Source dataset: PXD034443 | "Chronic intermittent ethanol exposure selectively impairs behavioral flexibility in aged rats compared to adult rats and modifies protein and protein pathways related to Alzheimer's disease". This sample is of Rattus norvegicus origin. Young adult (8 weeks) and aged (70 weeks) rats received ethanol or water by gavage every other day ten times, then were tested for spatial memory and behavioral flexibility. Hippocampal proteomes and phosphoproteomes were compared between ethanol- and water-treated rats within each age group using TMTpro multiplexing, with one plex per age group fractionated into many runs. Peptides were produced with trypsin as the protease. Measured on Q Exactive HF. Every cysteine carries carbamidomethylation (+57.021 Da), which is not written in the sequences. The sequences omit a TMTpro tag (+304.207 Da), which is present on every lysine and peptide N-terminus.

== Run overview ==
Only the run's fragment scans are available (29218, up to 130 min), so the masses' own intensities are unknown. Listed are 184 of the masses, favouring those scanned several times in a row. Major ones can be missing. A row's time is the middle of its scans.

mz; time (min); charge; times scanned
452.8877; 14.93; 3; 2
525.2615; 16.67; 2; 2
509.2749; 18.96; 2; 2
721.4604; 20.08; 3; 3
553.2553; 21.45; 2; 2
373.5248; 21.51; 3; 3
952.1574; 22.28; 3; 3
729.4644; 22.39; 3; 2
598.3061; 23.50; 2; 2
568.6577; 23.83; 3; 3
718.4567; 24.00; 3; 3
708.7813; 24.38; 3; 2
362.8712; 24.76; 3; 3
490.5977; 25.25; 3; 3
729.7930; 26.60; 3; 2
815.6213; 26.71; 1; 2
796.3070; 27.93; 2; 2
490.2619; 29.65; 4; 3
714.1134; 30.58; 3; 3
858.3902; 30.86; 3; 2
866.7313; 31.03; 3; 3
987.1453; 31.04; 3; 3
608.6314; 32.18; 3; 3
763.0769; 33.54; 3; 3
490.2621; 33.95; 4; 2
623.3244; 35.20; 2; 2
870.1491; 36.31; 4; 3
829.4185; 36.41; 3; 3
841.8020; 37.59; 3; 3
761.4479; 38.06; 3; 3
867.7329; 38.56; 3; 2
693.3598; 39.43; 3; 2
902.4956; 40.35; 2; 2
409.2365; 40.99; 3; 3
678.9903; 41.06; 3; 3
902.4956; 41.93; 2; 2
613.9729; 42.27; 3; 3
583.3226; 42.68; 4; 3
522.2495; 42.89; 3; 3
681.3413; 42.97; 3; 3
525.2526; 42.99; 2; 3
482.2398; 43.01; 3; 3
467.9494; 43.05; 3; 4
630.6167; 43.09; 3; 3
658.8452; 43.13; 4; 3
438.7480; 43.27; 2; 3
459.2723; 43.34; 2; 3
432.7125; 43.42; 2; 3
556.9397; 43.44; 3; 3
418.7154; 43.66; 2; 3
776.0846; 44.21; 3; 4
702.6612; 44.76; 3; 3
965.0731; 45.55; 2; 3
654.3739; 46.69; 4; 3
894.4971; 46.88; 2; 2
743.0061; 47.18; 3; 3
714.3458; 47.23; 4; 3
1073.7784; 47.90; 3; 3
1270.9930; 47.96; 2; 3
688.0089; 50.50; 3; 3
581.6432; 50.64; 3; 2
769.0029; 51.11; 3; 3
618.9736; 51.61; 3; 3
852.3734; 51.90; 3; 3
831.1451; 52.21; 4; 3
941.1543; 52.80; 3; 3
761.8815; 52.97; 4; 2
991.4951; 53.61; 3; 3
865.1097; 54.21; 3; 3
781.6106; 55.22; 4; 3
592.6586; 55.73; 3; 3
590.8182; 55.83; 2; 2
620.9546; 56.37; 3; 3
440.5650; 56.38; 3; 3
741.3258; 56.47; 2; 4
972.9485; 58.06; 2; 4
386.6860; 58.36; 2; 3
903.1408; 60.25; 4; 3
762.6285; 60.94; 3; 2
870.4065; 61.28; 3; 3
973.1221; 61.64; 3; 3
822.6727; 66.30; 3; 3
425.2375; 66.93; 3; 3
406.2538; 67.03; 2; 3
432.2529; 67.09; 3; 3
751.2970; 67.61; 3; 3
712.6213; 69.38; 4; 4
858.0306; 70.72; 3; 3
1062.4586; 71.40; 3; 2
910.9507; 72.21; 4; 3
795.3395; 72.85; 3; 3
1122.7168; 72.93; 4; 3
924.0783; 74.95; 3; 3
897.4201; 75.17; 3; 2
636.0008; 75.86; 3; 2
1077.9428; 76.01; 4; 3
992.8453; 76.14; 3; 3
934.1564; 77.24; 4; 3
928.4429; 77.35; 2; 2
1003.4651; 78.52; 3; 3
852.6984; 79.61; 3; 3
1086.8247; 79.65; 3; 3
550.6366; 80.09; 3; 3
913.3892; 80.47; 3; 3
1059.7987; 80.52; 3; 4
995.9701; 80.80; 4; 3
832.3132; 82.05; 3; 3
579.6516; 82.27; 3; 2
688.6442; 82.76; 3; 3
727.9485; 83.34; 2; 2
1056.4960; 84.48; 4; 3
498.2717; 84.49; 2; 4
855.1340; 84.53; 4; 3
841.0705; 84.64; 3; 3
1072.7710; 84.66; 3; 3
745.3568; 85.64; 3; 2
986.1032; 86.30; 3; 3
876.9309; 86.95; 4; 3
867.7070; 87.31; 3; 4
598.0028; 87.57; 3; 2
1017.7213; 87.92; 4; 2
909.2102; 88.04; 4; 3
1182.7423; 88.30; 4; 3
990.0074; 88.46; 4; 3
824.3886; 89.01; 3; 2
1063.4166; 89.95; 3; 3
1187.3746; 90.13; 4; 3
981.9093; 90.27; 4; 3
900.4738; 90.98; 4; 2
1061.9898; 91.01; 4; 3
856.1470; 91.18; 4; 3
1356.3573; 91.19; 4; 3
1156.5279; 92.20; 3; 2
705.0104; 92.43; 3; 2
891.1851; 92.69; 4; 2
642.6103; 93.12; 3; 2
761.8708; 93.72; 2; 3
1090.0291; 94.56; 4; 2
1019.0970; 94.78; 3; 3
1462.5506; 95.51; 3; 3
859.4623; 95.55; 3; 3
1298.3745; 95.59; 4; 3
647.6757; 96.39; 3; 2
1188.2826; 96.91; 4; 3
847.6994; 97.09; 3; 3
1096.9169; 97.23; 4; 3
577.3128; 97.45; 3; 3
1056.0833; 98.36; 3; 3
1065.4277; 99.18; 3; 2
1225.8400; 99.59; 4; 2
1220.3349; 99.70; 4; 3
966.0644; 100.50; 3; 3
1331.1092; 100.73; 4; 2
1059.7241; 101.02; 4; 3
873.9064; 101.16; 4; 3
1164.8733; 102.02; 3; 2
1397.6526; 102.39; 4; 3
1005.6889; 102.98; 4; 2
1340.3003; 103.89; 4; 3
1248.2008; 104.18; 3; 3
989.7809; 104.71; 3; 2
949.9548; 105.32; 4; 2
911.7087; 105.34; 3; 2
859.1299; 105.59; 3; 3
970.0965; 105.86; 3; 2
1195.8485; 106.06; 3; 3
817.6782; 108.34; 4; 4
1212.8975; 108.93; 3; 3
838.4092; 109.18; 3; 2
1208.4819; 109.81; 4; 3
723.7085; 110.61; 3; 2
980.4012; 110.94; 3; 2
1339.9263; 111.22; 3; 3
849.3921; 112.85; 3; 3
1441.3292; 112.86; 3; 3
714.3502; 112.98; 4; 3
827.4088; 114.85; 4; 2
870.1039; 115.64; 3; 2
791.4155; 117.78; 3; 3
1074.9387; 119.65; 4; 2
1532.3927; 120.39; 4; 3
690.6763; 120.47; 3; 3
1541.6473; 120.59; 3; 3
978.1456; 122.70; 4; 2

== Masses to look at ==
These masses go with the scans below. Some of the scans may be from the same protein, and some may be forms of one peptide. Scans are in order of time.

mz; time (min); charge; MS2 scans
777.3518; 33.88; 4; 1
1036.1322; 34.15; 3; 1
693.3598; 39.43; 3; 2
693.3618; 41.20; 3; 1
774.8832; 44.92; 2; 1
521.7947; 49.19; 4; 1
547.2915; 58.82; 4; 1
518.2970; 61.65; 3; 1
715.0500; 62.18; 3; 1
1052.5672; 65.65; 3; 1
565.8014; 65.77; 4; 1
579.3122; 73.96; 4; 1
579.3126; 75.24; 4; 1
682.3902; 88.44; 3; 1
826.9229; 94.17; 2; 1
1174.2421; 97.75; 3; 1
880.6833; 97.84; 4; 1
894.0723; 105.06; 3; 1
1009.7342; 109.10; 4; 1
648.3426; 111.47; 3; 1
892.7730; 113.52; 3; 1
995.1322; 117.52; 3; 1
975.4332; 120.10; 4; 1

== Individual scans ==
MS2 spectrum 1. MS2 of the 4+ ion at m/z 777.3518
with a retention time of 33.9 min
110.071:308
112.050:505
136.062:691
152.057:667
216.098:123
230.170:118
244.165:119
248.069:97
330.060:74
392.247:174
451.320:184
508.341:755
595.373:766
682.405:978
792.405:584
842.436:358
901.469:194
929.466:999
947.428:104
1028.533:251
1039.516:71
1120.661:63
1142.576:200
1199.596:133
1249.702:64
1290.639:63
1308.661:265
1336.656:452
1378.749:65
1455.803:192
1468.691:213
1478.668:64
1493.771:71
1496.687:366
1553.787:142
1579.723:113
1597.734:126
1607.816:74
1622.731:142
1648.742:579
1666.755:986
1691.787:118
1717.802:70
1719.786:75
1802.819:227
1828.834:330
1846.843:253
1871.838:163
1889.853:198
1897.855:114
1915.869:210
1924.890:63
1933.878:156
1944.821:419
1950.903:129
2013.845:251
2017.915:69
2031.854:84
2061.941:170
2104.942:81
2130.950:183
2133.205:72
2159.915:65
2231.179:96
Assigned peaks: 451.320 = y1 +K | 508.341 = y2 +G | 595.373 = y3 +S | 682.405 = y4 +S | 842.436 = y5 +C | 392.247 = b1 +S | 792.405 = b5 | 929.466 = b6 +H | 1028.533 = b7 +V | 1142.576 = b8 +N | 1199.596 = b9 +G | 1336.656 = b10 +H | 1496.687 = b11 +C | 1597.734 = b12 +T | 1039.516 = y7-H2O | 1478.668 = b11-H2O | 1579.723 = b12-H2O | 1666.755 = b13-H3PO4 | 1944.821 = b15-H2O | 2031.854 = b16-H2O | 2159.915 = b17-H2O | 901.469 = a6 | 1308.661 = a10 | 1468.691 = a11 | 216.098 = int. SQ | 248.069 = int. SC | 110.071 = immonium H
Assignment: SPTSDHVNGHCTS(ph)PTSQSCSSGK (prob. 50%); else SPTSDHVNGHCTSPTSQS(ph)CSSGK (prob. 35%); else SPTSDHVNGHCTSPTS(ph)QSCSSGK (prob. 5%)
The doubt is over which residue is modified.

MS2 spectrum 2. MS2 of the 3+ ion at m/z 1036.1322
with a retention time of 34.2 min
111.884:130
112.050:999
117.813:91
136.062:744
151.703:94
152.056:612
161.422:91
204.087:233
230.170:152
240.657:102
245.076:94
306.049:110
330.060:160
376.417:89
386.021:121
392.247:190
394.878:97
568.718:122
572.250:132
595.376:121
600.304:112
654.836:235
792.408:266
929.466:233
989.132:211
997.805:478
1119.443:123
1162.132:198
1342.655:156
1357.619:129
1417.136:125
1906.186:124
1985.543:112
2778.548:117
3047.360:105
Assigned peaks: 595.376 = y3 +SGK | 1342.655 = y10 | 392.247 = b1 +S | 792.408 = b5 | 929.466 = b6 +H | 600.304 = b9++ +VNG
Assignment: SPTSDHVNGHCTS(ph)PTSQSCSSGK (prob. 70%); else SPTSDHVNGHCTSPTSQSCS(ph)SGK (prob. 10%); else something unlisted (prob. 20%)
The doubt is over which residue is modified.

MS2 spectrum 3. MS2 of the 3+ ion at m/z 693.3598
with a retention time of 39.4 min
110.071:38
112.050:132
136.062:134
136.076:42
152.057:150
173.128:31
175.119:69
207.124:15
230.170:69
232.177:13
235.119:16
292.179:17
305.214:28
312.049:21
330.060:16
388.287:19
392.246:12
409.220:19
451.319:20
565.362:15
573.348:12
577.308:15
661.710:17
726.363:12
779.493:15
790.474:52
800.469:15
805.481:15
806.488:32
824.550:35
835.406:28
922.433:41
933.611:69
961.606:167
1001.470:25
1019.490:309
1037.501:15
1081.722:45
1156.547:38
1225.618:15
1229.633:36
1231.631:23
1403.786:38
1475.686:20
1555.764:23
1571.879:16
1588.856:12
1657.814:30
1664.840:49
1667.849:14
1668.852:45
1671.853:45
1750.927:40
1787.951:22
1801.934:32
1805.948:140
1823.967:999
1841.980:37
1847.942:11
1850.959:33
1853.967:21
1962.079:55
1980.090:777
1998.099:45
Assigned peaks: 175.119 = y1 +R | 409.220 = y3 +FS | 392.246 = b1 +S | 824.550 = b2 +K | 961.606 = b3 +H | 573.348 = b5++ +PS | 1403.786 = b8 +GSN | 577.308 = y5-H3PO4 | 835.406 = y8-H3PO4 | 922.433 = y9-H3PO4 | 1019.490 = y10-H3PO4 | 1156.547 = y11-H3PO4 | 1588.856 = y12-H3PO4 | 1571.879 = b10-H3PO4 | 933.611 = a3 | 110.071 = immonium H | 305.214 = tag ion
Assignment: SKHPSGSNVS(ph)FSR (prob. 95%)

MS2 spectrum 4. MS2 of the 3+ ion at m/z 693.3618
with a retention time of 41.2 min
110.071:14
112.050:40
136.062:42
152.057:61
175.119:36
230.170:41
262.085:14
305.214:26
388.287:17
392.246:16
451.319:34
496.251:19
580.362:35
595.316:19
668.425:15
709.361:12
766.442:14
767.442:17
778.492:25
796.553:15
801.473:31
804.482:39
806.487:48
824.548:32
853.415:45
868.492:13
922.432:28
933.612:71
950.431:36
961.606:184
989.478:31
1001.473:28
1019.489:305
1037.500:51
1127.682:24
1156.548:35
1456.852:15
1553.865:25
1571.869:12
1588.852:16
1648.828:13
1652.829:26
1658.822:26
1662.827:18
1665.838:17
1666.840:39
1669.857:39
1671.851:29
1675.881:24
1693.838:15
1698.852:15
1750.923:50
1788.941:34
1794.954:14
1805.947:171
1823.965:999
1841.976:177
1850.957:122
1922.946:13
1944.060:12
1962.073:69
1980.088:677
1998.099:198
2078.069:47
Same precursor as scan 3, but 2 min later. A modification may sit on another residue here, which would move the fragments between the two sites. Recurring here: that scan's b1, b2, b3 and y1.
Assigned peaks: 175.119 = y1 +R | 496.251 = y4 +SFS | 595.316 = y5 +V | 709.361 = y6 +N | 853.415 = y8 +GS | 392.246 = b1 +S | 824.548 = b2 +K | 961.606 = b3 +H | 1669.857 = b10 | 922.432 = y9-H3PO4 | 1019.489 = y10-H3PO4 | 1156.548 = y11-H3PO4 | 1588.852 = y12-H3PO4 | 1127.682 = b5-H3PO4 | 1571.869 = b10-H3PO4 | 1652.829 = b10-NH3 | 796.553 = a2 | 933.612 = a3 | 2078.069 = prec | 110.071 = immonium H | 305.214 = tag ion
Assignment: SKHPS(ph)GSNVSFSR (prob. 98%)

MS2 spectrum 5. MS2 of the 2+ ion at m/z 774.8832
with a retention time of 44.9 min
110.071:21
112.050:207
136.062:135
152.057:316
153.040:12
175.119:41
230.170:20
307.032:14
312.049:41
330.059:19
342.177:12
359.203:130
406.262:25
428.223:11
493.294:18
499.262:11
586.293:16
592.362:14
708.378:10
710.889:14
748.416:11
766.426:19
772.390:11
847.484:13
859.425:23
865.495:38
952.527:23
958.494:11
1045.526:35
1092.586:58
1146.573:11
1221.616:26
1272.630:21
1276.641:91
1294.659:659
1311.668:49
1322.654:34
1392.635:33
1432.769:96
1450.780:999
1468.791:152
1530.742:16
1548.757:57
Assigned peaks: 175.119 = y1 +R | 359.203 = y3 +PS | 406.262 = b1 +T | 493.294 = b2 +S | 592.362 = b3 +V | 766.426 = b5 +SS | 865.495 = b6 +V | 952.527 = b7 +S | 342.177 = y3-NH3 | 428.223 = y4-H3PO4 | 499.262 = y5-H3PO4 | 586.293 = y6-H3PO4 | 772.390 = y8-H3PO4 | 859.425 = y9-H3PO4 | 958.494 = y10-H3PO4 | 1045.526 = y11-H3PO4 | 748.416 = b5-H2O | 847.484 = b6-H2O | 1092.586 = b9-H3PO4 | 1548.757 = prec
Assignment: TSVSSVSAS(ph)PSR (prob. 90%)

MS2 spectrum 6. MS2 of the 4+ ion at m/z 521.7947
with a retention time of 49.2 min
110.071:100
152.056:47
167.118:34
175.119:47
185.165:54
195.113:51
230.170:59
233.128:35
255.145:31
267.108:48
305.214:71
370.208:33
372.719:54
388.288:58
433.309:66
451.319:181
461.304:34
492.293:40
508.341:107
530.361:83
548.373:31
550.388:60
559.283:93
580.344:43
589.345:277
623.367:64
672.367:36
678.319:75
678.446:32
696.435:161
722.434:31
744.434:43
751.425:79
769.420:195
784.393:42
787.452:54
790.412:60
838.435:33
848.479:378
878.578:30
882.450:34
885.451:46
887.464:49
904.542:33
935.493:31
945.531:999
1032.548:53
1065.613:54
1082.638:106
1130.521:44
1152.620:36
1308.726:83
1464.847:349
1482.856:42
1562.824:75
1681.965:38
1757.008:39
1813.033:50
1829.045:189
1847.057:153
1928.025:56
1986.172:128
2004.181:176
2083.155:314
Assigned peaks: 451.319 = y1 +K | 550.388 = y2 +V | 678.446 = y3 +Q | 904.542 = y5 +PE | 744.434 = b4 | 372.719 = b4++ | 433.309 = y1-H2O | 1082.638 = b7-H3PO4 | 1308.726 = b9-H3PO4 | 305.214 = tag ion
Assignment: RPADIRS(ph)PEQVK (prob. 90%)

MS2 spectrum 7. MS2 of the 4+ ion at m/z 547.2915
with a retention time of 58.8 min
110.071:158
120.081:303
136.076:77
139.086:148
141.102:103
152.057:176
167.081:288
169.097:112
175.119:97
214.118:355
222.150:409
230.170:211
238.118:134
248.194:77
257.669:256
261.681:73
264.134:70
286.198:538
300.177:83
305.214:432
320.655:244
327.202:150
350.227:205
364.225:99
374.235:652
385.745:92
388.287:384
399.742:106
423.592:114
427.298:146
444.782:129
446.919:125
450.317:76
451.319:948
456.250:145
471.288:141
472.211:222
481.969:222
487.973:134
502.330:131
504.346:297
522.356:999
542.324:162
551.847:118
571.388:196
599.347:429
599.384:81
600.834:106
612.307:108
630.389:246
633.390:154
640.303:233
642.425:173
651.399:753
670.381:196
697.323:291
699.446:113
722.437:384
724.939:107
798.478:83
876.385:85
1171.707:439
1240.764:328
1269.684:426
Assigned peaks: 451.319 = y1 +K | 522.356 = y2 +A | 261.681 = y2++ | 651.399 = y3 +E | 722.437 = y4 +A | 472.211 = b1 +S(ph) | 640.303 = b3 +PA | 697.323 = b4 +G | 600.834 = b6++ +AK | 504.346 = y2-H2O | 633.390 = y3-H2O | 724.939 = y9-H3PO4++ | 471.288 = b2-H3PO4 | 542.324 = b3-H3PO4 | 599.347 = b4-H3PO4 | 670.381 = b5-H3PO4 | 551.847 = b6-H3PO4++ | 1269.684 = b7-H3PO4 | 612.307 = a3 | 305.214 = tag ion
Assignment: S(ph)PAGAKS(ph)PAEAK (prob. 99%)

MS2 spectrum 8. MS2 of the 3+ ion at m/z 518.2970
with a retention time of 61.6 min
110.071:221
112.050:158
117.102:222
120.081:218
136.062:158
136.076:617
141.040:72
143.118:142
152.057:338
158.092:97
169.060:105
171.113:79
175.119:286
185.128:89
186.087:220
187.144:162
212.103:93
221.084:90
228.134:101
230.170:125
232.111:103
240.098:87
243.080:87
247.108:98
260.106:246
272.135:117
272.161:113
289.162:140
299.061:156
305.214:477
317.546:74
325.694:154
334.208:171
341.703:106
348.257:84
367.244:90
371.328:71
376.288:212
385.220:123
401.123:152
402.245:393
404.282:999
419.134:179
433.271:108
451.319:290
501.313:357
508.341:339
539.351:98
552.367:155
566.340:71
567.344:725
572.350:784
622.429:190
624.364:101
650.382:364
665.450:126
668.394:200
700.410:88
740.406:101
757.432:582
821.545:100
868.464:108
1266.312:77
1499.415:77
Assigned peaks: 175.119 = y1 +R | 289.162 = y2 +N | 402.245 = y3 +L | 501.313 = y4 +V | 572.350 = y5 +A | 700.410 = y6 +Q | 757.432 = y7 +G | 404.282 = b1 +V | 567.344 = b2 +Y | 668.394 = b3 +T | 158.092 = y1-NH3 | 272.135 = y2-NH3 | 385.220 = y3-NH3 | 740.406 = y7-NH3 | 868.464 = y8-NH3 | 650.382 = b3-H2O | 376.288 = a1 | 539.351 = a2 | 143.118 = int. AV-CO | 171.113 = int. AV | 186.087 = int. QG | 228.134 = int. LN | 136.076 = immonium Y | 305.214 = tag ion
Assignment: VYTQGQAVLNR (prob. 99%)

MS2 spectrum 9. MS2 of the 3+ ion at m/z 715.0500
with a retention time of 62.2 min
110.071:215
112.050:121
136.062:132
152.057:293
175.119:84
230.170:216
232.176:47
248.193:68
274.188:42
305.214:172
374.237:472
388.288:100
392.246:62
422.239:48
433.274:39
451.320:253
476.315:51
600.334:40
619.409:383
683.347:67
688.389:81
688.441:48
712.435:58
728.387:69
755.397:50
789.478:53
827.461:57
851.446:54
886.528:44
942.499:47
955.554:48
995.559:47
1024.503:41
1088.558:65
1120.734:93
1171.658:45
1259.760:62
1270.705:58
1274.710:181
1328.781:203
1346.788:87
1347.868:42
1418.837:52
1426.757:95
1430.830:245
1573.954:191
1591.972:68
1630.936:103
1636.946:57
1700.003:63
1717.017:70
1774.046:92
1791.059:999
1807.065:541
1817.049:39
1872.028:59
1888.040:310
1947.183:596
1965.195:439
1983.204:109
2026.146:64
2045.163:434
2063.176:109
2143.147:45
Assigned peaks: 451.320 = y1 +K | 619.409 = y3 +PA | 688.441 = y4-H3PO4 | 1120.734 = y5-H3PO4 | 1347.868 = y7-H3PO4 | 1573.954 = y9-H3PO4 | 600.334 = b3-H3PO4 | 728.387 = b4-H3PO4 | 827.461 = b5-H3PO4 | 1259.760 = b6-H3PO4 | 1426.757 = b7-H3PO4 | 2143.147 = prec | 305.214 = tag ion
Assignment: S(ph)PEQVKS(ph)PAK (prob. 90%)

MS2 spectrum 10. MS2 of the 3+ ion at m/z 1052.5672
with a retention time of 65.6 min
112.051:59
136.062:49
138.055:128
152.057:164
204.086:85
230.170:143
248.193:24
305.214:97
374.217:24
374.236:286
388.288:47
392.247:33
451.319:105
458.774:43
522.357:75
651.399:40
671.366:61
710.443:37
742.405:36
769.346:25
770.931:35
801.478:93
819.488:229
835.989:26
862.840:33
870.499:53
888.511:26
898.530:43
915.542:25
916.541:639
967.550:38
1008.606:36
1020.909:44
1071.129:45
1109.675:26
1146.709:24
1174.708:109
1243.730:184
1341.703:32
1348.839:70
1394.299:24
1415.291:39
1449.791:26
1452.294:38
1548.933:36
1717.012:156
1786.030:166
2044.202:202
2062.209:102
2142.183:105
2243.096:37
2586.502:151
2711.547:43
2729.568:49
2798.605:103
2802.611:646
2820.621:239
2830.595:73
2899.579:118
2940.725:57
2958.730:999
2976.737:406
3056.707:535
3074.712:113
Assigned peaks: 451.319 = y1 +K | 522.357 = y2 +A | 651.399 = y3 +E | 819.488 = y5 +PA | 916.541 = y6 +P | 458.774 = y6++ | 1348.839 = y7 +K | 710.443 = y8++ +A | 1548.933 = y9 +E | 1717.012 = y11 +PA | 769.346 = b4 | 801.478 = y5-H2O | 898.530 = y6-H2O | 1786.030 = y12-H3PO4 | 1109.675 = y13-H3PO4++ | 2586.502 = y17-H3PO4 | 671.366 = b4-H3PO4 | 742.405 = b5-H3PO4 | 1174.708 = b6-H3PO4 | 1341.703 = b7-H3PO4 | 2142.183 = b12-H3PO4 | 305.214 = tag ion
Assignment: S(ph)PAEAKS(ph)PAEAKPPAEAK (prob. 99%)

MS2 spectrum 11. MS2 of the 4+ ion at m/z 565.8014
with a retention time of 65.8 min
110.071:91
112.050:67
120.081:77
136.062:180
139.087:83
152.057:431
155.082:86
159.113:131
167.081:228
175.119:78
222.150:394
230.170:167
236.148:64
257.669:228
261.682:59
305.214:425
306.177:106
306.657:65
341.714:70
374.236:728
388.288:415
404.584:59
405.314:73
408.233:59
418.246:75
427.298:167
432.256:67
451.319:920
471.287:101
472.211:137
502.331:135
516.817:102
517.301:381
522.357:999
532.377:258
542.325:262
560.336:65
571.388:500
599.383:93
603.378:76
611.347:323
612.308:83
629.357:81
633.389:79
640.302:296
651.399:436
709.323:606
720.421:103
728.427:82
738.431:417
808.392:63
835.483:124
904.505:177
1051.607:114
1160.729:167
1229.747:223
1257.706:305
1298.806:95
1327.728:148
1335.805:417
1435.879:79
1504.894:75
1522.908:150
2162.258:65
Assigned peaks: 451.319 = y1 +K | 522.357 = y2 +A | 261.682 = y2++ | 651.399 = y3 +E | 738.431 = y4 +S | 835.483 = y5 +P | 418.246 = y5++ | 472.211 = b1 +S(ph) | 640.302 = b3 +PA | 633.389 = y3-H2O | 720.421 = y4-H2O | 904.505 = y6-H3PO4 | 1435.879 = y8-H3PO4 | 1522.908 = y9-H3PO4 | 471.287 = b2-H3PO4 | 542.325 = b3-H3PO4 | 629.357 = b4-H3PO4 | 709.323 = b4-H2O | 728.427 = b5-H3PO4 | 808.392 = b5-H2O | 1160.729 = b6-H3PO4 | 1327.728 = b7-H3PO4 | 612.308 = a3 | 532.377 = int. VK | 305.214 = tag ion
Assignment: S(ph)PASVKS(ph)PSEAK (prob. 99%)

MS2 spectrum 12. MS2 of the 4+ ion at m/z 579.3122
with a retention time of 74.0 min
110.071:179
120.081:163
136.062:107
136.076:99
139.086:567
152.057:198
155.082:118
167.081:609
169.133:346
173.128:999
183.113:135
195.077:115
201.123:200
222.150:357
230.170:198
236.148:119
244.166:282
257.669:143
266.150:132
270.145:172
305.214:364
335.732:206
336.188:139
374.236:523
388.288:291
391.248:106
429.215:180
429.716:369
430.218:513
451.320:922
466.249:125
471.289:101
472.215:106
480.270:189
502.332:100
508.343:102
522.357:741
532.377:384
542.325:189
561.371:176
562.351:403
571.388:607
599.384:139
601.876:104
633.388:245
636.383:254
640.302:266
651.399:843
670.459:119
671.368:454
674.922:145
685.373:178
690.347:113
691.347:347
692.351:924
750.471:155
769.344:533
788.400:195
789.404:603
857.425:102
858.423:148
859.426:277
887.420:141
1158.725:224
Assigned peaks: 451.320 = y1 +K | 522.357 = y2 +A | 651.399 = y3 +E | 750.471 = y4 +V | 472.215 = b1 +S(ph) | 640.302 = b3 +PA | 769.344 = b4 +E | 633.388 = y3-H2O | 674.922 = y7-H3PO4++ | 471.289 = b2-H3PO4 | 542.325 = b3-H3PO4 | 671.368 = b4-H3PO4 | 601.876 = b6-H3PO4++ | 685.373 = b7-H3PO4++ | 305.214 = tag ion
Assignment: S(ph)PAEVKS(ph)PVEAK (prob. 99%)

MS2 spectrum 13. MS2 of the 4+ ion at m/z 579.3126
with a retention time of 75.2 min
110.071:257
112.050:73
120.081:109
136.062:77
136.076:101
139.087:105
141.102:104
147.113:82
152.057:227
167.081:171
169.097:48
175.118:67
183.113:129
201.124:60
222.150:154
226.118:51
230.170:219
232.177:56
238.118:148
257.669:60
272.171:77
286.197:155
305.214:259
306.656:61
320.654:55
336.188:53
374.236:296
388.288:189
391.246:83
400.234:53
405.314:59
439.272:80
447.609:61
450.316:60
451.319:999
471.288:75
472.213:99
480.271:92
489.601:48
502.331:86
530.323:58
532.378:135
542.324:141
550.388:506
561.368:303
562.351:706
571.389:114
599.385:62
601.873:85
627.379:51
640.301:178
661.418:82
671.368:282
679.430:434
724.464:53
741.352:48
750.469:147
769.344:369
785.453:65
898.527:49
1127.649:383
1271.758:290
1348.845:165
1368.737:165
Assigned peaks: 451.319 = y1 +K | 550.388 = y2 +V | 679.430 = y3 +E | 750.469 = y4 +A | 472.213 = b1 +S(ph) | 640.301 = b3 +PA | 769.344 = b4 +E | 532.378 = y2-H2O | 661.418 = y3-H2O | 1348.845 = y7-H3PO4 | 724.464 = y8-H3PO4++ | 471.288 = b2-H3PO4 | 542.324 = b3-H3PO4 | 671.368 = b4-H3PO4 | 601.873 = b6-H3PO4++ | 741.352 = a4 | 305.214 = tag ion
Assignment: S(ph)PAEVKS(ph)PAEVK (prob. 99%)

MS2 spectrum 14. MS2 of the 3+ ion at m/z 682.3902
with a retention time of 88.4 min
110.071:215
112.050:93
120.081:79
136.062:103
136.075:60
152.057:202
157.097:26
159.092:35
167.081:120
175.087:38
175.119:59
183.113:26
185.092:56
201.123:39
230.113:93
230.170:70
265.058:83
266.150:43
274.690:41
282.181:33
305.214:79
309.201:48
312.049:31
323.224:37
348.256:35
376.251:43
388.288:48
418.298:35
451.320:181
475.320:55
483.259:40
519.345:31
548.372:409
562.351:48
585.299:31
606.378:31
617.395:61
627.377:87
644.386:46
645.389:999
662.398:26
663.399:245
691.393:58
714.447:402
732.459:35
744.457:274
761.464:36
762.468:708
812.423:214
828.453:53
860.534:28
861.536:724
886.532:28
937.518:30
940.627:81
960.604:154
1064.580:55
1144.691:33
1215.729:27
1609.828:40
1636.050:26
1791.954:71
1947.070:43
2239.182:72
Assigned peaks: 451.320 = y1 +K | 548.372 = y2 +P | 274.690 = y2++ | 812.423 = y4 +PS(ph) | 376.251 = b1 +A | 475.320 = b2 +V | 562.351 = b3 +S | 663.399 = b4 +T | 762.468 = b5 +V | 861.536 = b6 +V | 960.604 = b7 +V | 617.395 = y3-H3PO4 | 309.201 = y3-H3PO4++ | 714.447 = y4-H3PO4 | 886.532 = y6-H3PO4 | 645.389 = b4-H2O | 744.457 = b5-H2O | 1144.691 = b9-H2O | 1215.729 = b10-H2O | 348.256 = a1 | 183.113 = int. TV-H2O | 201.123 = int. TV | 265.058 = int. PS(ph) | 305.214 = tag ion
Assignment: AVSTVVVTTAPS(ph)PK (prob. 99%)

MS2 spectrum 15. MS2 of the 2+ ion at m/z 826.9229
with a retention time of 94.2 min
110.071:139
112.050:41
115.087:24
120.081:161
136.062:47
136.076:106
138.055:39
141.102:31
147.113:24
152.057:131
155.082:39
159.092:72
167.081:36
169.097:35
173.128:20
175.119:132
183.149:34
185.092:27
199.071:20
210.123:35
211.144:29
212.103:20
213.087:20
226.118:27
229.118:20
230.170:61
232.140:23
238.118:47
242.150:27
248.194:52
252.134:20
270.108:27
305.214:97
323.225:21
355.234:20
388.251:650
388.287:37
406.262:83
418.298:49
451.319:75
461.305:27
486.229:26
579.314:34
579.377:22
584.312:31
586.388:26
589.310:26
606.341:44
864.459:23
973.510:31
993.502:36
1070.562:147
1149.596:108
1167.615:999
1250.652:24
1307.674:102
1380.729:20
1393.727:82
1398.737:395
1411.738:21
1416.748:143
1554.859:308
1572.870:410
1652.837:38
Assigned peaks: 175.119 = y1 +R | 589.310 = y4 +WVE | 973.510 = y8 | 1070.562 = y9 +P | 1167.615 = y10 +P | 584.312 = y10++ | 486.229 = b1 +T(ph) | 1149.596 = y10-H2O | 1652.837 = prec | 252.134 = int. PPG | 579.314 = int. PPGEVV | 159.092 = immonium W | 305.214 = tag ion
Assignment: T(ph)PPGEVVWVER (prob. 99%)

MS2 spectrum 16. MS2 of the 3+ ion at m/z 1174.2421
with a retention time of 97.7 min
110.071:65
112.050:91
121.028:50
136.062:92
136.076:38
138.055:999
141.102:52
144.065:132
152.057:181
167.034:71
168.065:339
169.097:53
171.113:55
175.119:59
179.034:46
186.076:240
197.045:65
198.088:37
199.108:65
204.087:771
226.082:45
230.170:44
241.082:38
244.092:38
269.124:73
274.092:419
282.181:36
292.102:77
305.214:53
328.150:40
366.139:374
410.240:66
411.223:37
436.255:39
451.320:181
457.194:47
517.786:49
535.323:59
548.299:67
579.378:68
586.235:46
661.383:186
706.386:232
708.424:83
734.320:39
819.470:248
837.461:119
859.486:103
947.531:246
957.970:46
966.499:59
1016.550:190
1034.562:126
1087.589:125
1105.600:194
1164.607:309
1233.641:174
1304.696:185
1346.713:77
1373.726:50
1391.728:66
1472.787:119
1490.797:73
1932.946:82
Assigned peaks: 451.320 = y1 +K | 579.378 = y2 +Q | 708.424 = y3 +E | 837.461 = y4 +E | 966.499 = y5 +E | 1164.607 = y7 +PT | 436.255 = b1 +M | 535.323 = b2 +V | 706.386 = b5 +GGG | 819.470 = b6 +L | 947.531 = b7 +Q | 1034.562 = b8 +S | 1105.600 = b9 +A | 1304.696 = b11 +QA | 1391.728 = b12 +S | 1490.797 = b13 +V | 1346.713 = y9-H3PO4 | 1016.550 = b8-H2O | 1087.589 = b9-H2O | 1373.726 = b12-H2O | 1472.787 = b13-H2O | 328.150 = int. PTE | 457.194 = int. PTEE | 586.235 = int. PTEEE | 305.214 = tag ion
Assignment: MVGGGLQSAQASVPTEEELS(ph)PTEEEQK at M+1 (prob. 98%)

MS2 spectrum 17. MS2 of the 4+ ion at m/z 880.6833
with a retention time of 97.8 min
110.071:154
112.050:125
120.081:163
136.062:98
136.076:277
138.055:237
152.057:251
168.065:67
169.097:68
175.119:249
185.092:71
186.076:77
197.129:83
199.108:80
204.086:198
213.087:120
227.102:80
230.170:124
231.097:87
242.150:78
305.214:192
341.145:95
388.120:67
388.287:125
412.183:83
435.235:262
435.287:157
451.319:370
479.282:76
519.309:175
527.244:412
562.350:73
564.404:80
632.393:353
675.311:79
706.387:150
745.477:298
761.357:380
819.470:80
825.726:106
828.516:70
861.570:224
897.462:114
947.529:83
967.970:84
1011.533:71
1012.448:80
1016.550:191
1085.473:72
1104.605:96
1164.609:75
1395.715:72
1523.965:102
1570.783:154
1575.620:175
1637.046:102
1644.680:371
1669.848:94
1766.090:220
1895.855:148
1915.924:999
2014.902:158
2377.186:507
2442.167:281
Assigned peaks: 451.319 = y1 +K | 1164.609 = y7 | 706.387 = b5 | 819.470 = b6 +L | 947.529 = b7 +Q | 562.350 = y2-NH3 | 1016.550 = b8-H3PO4 | 305.214 = tag ion
Assignment: MVGGGLQS(ph)AQASVPTEEELSPTEEEQK (prob. 40%); else MVGGGLQSAQASVPTEEELS(ph)PTEEEQK (prob. 30%); else MVGGGLQSAQAS(ph)VPTEEELSPTEEEQK (prob. 15%); else something unlisted (prob. 15%)
The doubt is over which residue is modified.

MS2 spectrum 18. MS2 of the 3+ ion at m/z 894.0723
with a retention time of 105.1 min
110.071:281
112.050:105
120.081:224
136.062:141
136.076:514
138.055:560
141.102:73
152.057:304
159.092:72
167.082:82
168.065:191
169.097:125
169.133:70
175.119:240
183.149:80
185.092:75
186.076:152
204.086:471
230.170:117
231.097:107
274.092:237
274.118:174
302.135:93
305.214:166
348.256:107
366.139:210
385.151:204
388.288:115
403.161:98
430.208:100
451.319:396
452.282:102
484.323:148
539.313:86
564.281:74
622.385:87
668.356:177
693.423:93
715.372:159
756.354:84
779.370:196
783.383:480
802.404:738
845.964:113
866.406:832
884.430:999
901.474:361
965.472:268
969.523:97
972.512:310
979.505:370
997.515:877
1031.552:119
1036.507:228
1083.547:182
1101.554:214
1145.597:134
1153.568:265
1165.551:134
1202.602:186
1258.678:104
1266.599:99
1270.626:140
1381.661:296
Assigned peaks: 175.119 = y1 +R | 564.281 = y4 +EM(ox)L | 779.370 = y6 +SQ | 866.406 = y7 +S | 965.472 = y8 +V | 1036.507 = y9 +A | 1165.551 = y10 +E | 1266.599 = y11 +T | 452.282 = b1 +F | 539.313 = b2 +S | 668.356 = b3 +E | 783.383 = b4 +D | 884.430 = b5 +T | 997.515 = b6 +L | 715.372 = y6-CH4SO | 802.404 = y7-CH4SO | 901.474 = y8-CH4SO | 972.512 = y9-CH4SO | 1101.554 = y10-CH4SO | 1202.602 = y11-CH4SO | 979.505 = b6-H2O | 1153.568 = b8-H3PO4 | 969.523 = a6 | 231.097 = int. TE | 302.135 = int. TEA | 120.081 = immonium F | 136.076 = immonium Y | 305.214 = tag ion
Assignment: FSEDTLSS(ph)YTEAVSSQEM(ox)LR (prob. 65%); else FSEDTLS(ph)SYTEAVSSQEM(ox)LR (prob. 20%); else FSEDTLSSY(ph)TEAVSSQEM(ox)LR (prob. 5%)
The doubt is over which residue is modified.

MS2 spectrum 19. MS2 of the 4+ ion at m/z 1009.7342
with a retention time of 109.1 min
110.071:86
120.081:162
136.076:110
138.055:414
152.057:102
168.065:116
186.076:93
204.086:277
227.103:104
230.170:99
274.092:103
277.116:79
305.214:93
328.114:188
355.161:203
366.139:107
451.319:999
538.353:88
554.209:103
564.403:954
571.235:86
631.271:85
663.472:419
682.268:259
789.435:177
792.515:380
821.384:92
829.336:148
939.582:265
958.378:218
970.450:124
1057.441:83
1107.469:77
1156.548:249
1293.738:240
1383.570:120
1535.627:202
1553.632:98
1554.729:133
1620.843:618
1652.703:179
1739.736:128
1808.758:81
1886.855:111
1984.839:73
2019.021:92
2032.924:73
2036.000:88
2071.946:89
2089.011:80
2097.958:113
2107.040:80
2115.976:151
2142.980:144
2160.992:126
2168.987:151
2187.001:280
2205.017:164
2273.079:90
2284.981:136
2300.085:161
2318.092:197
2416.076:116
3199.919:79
Assigned peaks: 451.319 = y1 +K | 564.403 = y2 +I | 663.472 = y3 +V | 792.515 = y4 +E | 939.582 = y5 +F | 1293.738 = y8 +PEQ | 1620.843 = y11 +PDD | 1383.570 = b8 | 2416.076 = b19 | 789.435 = b4-H3PO4 | 970.450 = b5-H2O | 1156.548 = b7-H3PO4 | 1553.632 = b10-H2O | 1652.703 = b11-H2O | 1739.736 = b12-H2O | 1984.839 = b15-H2O | 2032.924 = b16-H3PO4 | 1057.441 = b16-NH3++ | 1107.469 = b17-H2O++ | 2205.017 = b18-H3PO4 | 2284.981 = b18-H2O | 2318.092 = b19-H3PO4 | 227.103 = int. PE | 277.116 = int. FE | 328.114 = int. PDD | 355.161 = int. PEQ | 554.209 = int. PDDPE | 631.271 = int. PEQFE | 682.268 = int. PDDPEQ | 120.081 = immonium F | 305.214 = tag ion
Assignment: RCS(ph)VTS(ph)VESTVSSGTQTAIPDDPEQFEVIK (prob. 50%); else RCS(ph)VT(ph)SVESTVSSGTQTAIPDDPEQFEVIK (prob. 30%); else something unlisted (prob. 20%)
The doubt is over which residue is modified.

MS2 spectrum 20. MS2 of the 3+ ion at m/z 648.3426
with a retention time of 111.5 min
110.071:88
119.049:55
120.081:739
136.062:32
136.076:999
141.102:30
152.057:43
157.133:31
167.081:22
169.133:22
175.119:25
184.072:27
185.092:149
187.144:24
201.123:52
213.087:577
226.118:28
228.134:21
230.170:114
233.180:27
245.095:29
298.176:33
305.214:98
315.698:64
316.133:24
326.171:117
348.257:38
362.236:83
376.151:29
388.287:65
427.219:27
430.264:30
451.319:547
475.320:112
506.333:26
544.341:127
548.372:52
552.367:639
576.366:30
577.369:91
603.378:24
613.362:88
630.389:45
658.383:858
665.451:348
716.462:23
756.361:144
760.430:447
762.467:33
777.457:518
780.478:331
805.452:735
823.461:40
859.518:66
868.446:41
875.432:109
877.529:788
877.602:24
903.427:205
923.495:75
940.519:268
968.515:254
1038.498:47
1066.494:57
Assigned peaks: 451.319 = y1 +K | 552.367 = y2 +T | 665.451 = y3 +L | 780.478 = y4 +D | 877.529 = y5 +P | 362.236 = b1 +G | 475.320 = b2 +L | 756.361 = b4 +S(ph)N | 903.427 = b5 +F | 1066.494 = b6 +Y | 762.467 = y4-H2O | 859.518 = y5-H2O | 430.264 = y5-H2O++ | 544.341 = b3-H3PO4 | 658.383 = b4-H3PO4 | 805.452 = b5-H3PO4 | 968.515 = b6-H3PO4 | 875.432 = a5 | 1038.498 = a6 | 185.092 = int. PD-CO | 213.087 = int. PD | 326.171 = int. PDL | 376.151 = int. YPD | 427.219 = int. PDLT | 120.081 = immonium F | 136.076 = immonium Y | 305.214 = tag ion
Assignment: GLS(ph)NFYPDLTK (prob. 99%)

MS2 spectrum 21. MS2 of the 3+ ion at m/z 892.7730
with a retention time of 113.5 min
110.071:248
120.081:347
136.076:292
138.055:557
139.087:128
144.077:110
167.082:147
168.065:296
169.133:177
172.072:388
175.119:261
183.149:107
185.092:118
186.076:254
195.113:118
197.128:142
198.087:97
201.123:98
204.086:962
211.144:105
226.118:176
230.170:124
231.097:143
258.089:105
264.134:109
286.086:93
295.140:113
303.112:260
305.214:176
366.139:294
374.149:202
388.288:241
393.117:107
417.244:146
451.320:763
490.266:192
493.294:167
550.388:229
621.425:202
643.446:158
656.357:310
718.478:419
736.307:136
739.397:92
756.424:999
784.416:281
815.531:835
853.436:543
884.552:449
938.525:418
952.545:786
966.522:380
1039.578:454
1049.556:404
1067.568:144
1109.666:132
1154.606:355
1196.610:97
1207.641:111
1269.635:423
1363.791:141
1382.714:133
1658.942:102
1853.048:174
Assigned peaks: 175.119 = y1 +R | 417.244 = y3 +LE | 756.424 = y6 +PLE | 952.545 = y8 +PV | 1039.578 = y9 +S | 1154.606 = y10 +D | 1269.635 = y11 +N(deam) | 1382.714 = y12 +L | 493.294 = b2 +TS | 656.357 = b3 +Y | 784.416 = b4 +Q | 739.397 = y6-NH3 | 853.436 = b5-H3PO4 | 966.522 = b6-H3PO4 | 1067.568 = b7-H3PO4 | 1196.610 = b8-H3PO4 | 136.076 = immonium Y | 305.214 = tag ion
Assignment: TSYQS(ph)LTELN(deam)DSPVPLELER (prob. 90%)

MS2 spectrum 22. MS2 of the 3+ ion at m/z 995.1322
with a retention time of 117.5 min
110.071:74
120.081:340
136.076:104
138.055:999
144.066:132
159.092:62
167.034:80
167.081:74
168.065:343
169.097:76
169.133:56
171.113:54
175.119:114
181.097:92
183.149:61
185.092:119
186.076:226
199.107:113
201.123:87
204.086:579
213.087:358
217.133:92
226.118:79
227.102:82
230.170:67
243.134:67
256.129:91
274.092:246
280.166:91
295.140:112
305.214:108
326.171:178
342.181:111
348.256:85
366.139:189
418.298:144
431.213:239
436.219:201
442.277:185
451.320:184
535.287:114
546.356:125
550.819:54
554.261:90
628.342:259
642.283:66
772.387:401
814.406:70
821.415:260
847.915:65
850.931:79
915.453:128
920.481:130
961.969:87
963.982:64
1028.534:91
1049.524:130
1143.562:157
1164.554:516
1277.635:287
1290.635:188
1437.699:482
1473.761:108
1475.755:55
Assigned peaks: 431.213 = y4 | 772.387 = y7 +PPF | 418.298 = b1 +L | 546.356 = b2 +Q | 821.415 = b4 +CD | 920.481 = b5 +V | 1049.524 = b6 +E | 1164.554 = b7 +D | 1277.635 = b8 +I | 201.123 = y2-H2O | 1473.761 = b10-H3PO4 | 326.171 = int. PDL | 342.181 = int. PPF | 554.261 = int. PPFPD | 120.081 = immonium F | 305.214 = tag ion
Assignment: LQCDVEDIIT(ph)PEPETSPPFPDLS (prob. 50%); else LQCDVEDIITPEPETS(ph)PPFPDLS (prob. 35%); else something unlisted (prob. 15%)
The doubt is over which residue is modified.

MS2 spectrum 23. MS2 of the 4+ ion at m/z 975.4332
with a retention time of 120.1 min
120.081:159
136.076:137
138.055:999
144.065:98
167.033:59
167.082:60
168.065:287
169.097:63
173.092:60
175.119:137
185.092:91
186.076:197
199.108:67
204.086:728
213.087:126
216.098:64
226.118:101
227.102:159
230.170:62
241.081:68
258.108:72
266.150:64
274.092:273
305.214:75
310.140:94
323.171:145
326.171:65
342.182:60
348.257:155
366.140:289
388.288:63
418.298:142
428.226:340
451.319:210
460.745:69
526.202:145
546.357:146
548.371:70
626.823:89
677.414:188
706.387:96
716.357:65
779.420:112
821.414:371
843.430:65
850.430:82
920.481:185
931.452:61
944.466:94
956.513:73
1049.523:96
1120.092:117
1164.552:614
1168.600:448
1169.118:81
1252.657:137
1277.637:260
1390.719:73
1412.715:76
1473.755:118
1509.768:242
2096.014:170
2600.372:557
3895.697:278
Assigned peaks: 175.119 = y1 +R | 526.202 = y4 +PSS(ph) | 418.298 = b1 +L | 546.357 = b2 +Q | 706.387 = b3 +C | 821.414 = b4 +D | 920.481 = b5 +V | 1049.523 = b6 +E | 1164.552 = b7 +D | 1277.637 = b8 +I | 1390.719 = b9 +I | 428.226 = y4-H3PO4 | 843.430 = y8-H3PO4 | 956.513 = y9-H3PO4 | 1168.600 = y11-H3PO4 | 1412.715 = y13-H3PO4 | 1509.768 = y14-H3PO4 | 1473.755 = b10-H3PO4 | 326.171 = int. PDL | 342.182 = int. PPF | 120.081 = immonium F | 305.214 = tag ion
Assignment: LQCDVEDIIT(ph)PEPETS(ph)PPFPDLSSQLPSS(ph)R (prob. 55%); else LQCDVEDIIT(ph)PEPETS(ph)PPFPDLSSQLPS(ph)SR (prob. 30%); else LQCDVEDIIT(ph)PEPET(ph)SPPFPDLSSQLPSS(ph)R (prob. 5%)
The doubt is over which residue is modified.

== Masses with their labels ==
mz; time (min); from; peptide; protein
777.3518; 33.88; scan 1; SPTSDHVNGHCTS(ph)PTSQSCSSGK (site uncertain); Stxbp5l
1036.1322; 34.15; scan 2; SPTSDHVNGHCTS(ph)PTSQSCSSGK (uncertain); Stxbp5l, if the peptide is right
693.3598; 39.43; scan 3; SKHPSGSNVS(ph)FSR; Tmem94
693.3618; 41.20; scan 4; SKHPS(ph)GSNVSFSR; Tmem94
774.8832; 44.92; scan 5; TSVSSVSAS(ph)PSR; Nefh
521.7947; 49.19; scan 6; RPADIRS(ph)PEQVK; Nefh
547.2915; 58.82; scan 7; S(ph)PAGAKS(ph)PAEAK; Nefh
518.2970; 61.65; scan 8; VYTQGQAVLNR; Rnpep
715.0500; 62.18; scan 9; S(ph)PEQVKS(ph)PAK; Nefh
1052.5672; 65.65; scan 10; S(ph)PAEAKS(ph)PAEAKPPAEAK; Nefh
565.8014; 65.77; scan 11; S(ph)PASVKS(ph)PSEAK; Nefh
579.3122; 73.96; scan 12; S(ph)PAEVKS(ph)PVEAK; Nefh
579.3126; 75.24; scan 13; S(ph)PAEVKS(ph)PAEVK; Nefh
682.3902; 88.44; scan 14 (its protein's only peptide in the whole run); AVSTVVVTTAPS(ph)PK; Nfrkb (rests on one peptide)
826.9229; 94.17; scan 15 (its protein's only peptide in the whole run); T(ph)PPGEVVWVER; Fkbp2l1 (rests on one peptide)
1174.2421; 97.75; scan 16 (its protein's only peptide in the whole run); MVGGGLQSAQASVPTEEELS(ph)PTEEEQK at M+1; Ptpn1 (rests on one peptide)
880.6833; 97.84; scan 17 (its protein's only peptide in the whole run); MVGGGLQS(ph)AQASVPTEEELSPTEEEQK (site uncertain); Ptpn1 (rests on one peptide)
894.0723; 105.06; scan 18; FSEDTLSS(ph)YTEAVSSQEM(ox)LR (site uncertain); Tmem94
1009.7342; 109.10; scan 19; RCS(ph)VTS(ph)VESTVSSGTQTAIPDDPEQFEVIK (only a guess); Arfgef2, if the peptide is right
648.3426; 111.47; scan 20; GLS(ph)NFYPDLTK; Stxbp5l
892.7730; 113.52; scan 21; TSYQS(ph)LTELN(deam)DSPVPLELER; Stxbp5l
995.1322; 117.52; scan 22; LQCDVEDIIT(ph)PEPETSPPFPDLS (site uncertain); Stxbp5l
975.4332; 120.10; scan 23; LQCDVEDIIT(ph)PEPETS(ph)PPFPDLSSQLPSS(ph)R (site uncertain); Stxbp5l

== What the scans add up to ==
- Scans 1, 20, 21, 22 and 23: 5 peptides of Syntaxin binding protein 5L (Stxbp5l, D3ZU84). These scans cover residues 558-587, 709-719, 723-742 and 745-767 of its 1185 residues. Scan 2 may belong here too.
- Scans 3, 4 and 18: 2 peptides of Transmembrane protein 94 (Tmem94, A0A8I6AA40). These scans cover residues 415-434 and 567-579 of its 1414 residues.
- Scans 5, 6, 7, 9, 10, 11, 12 and 13: 8 peptides of Neurofilament heavy polypeptide (Nefh, P16884). These scans cover residues 53-64, 534-545, 606-617, 684-707, 714-731 and 840-855 of its 1072 residues.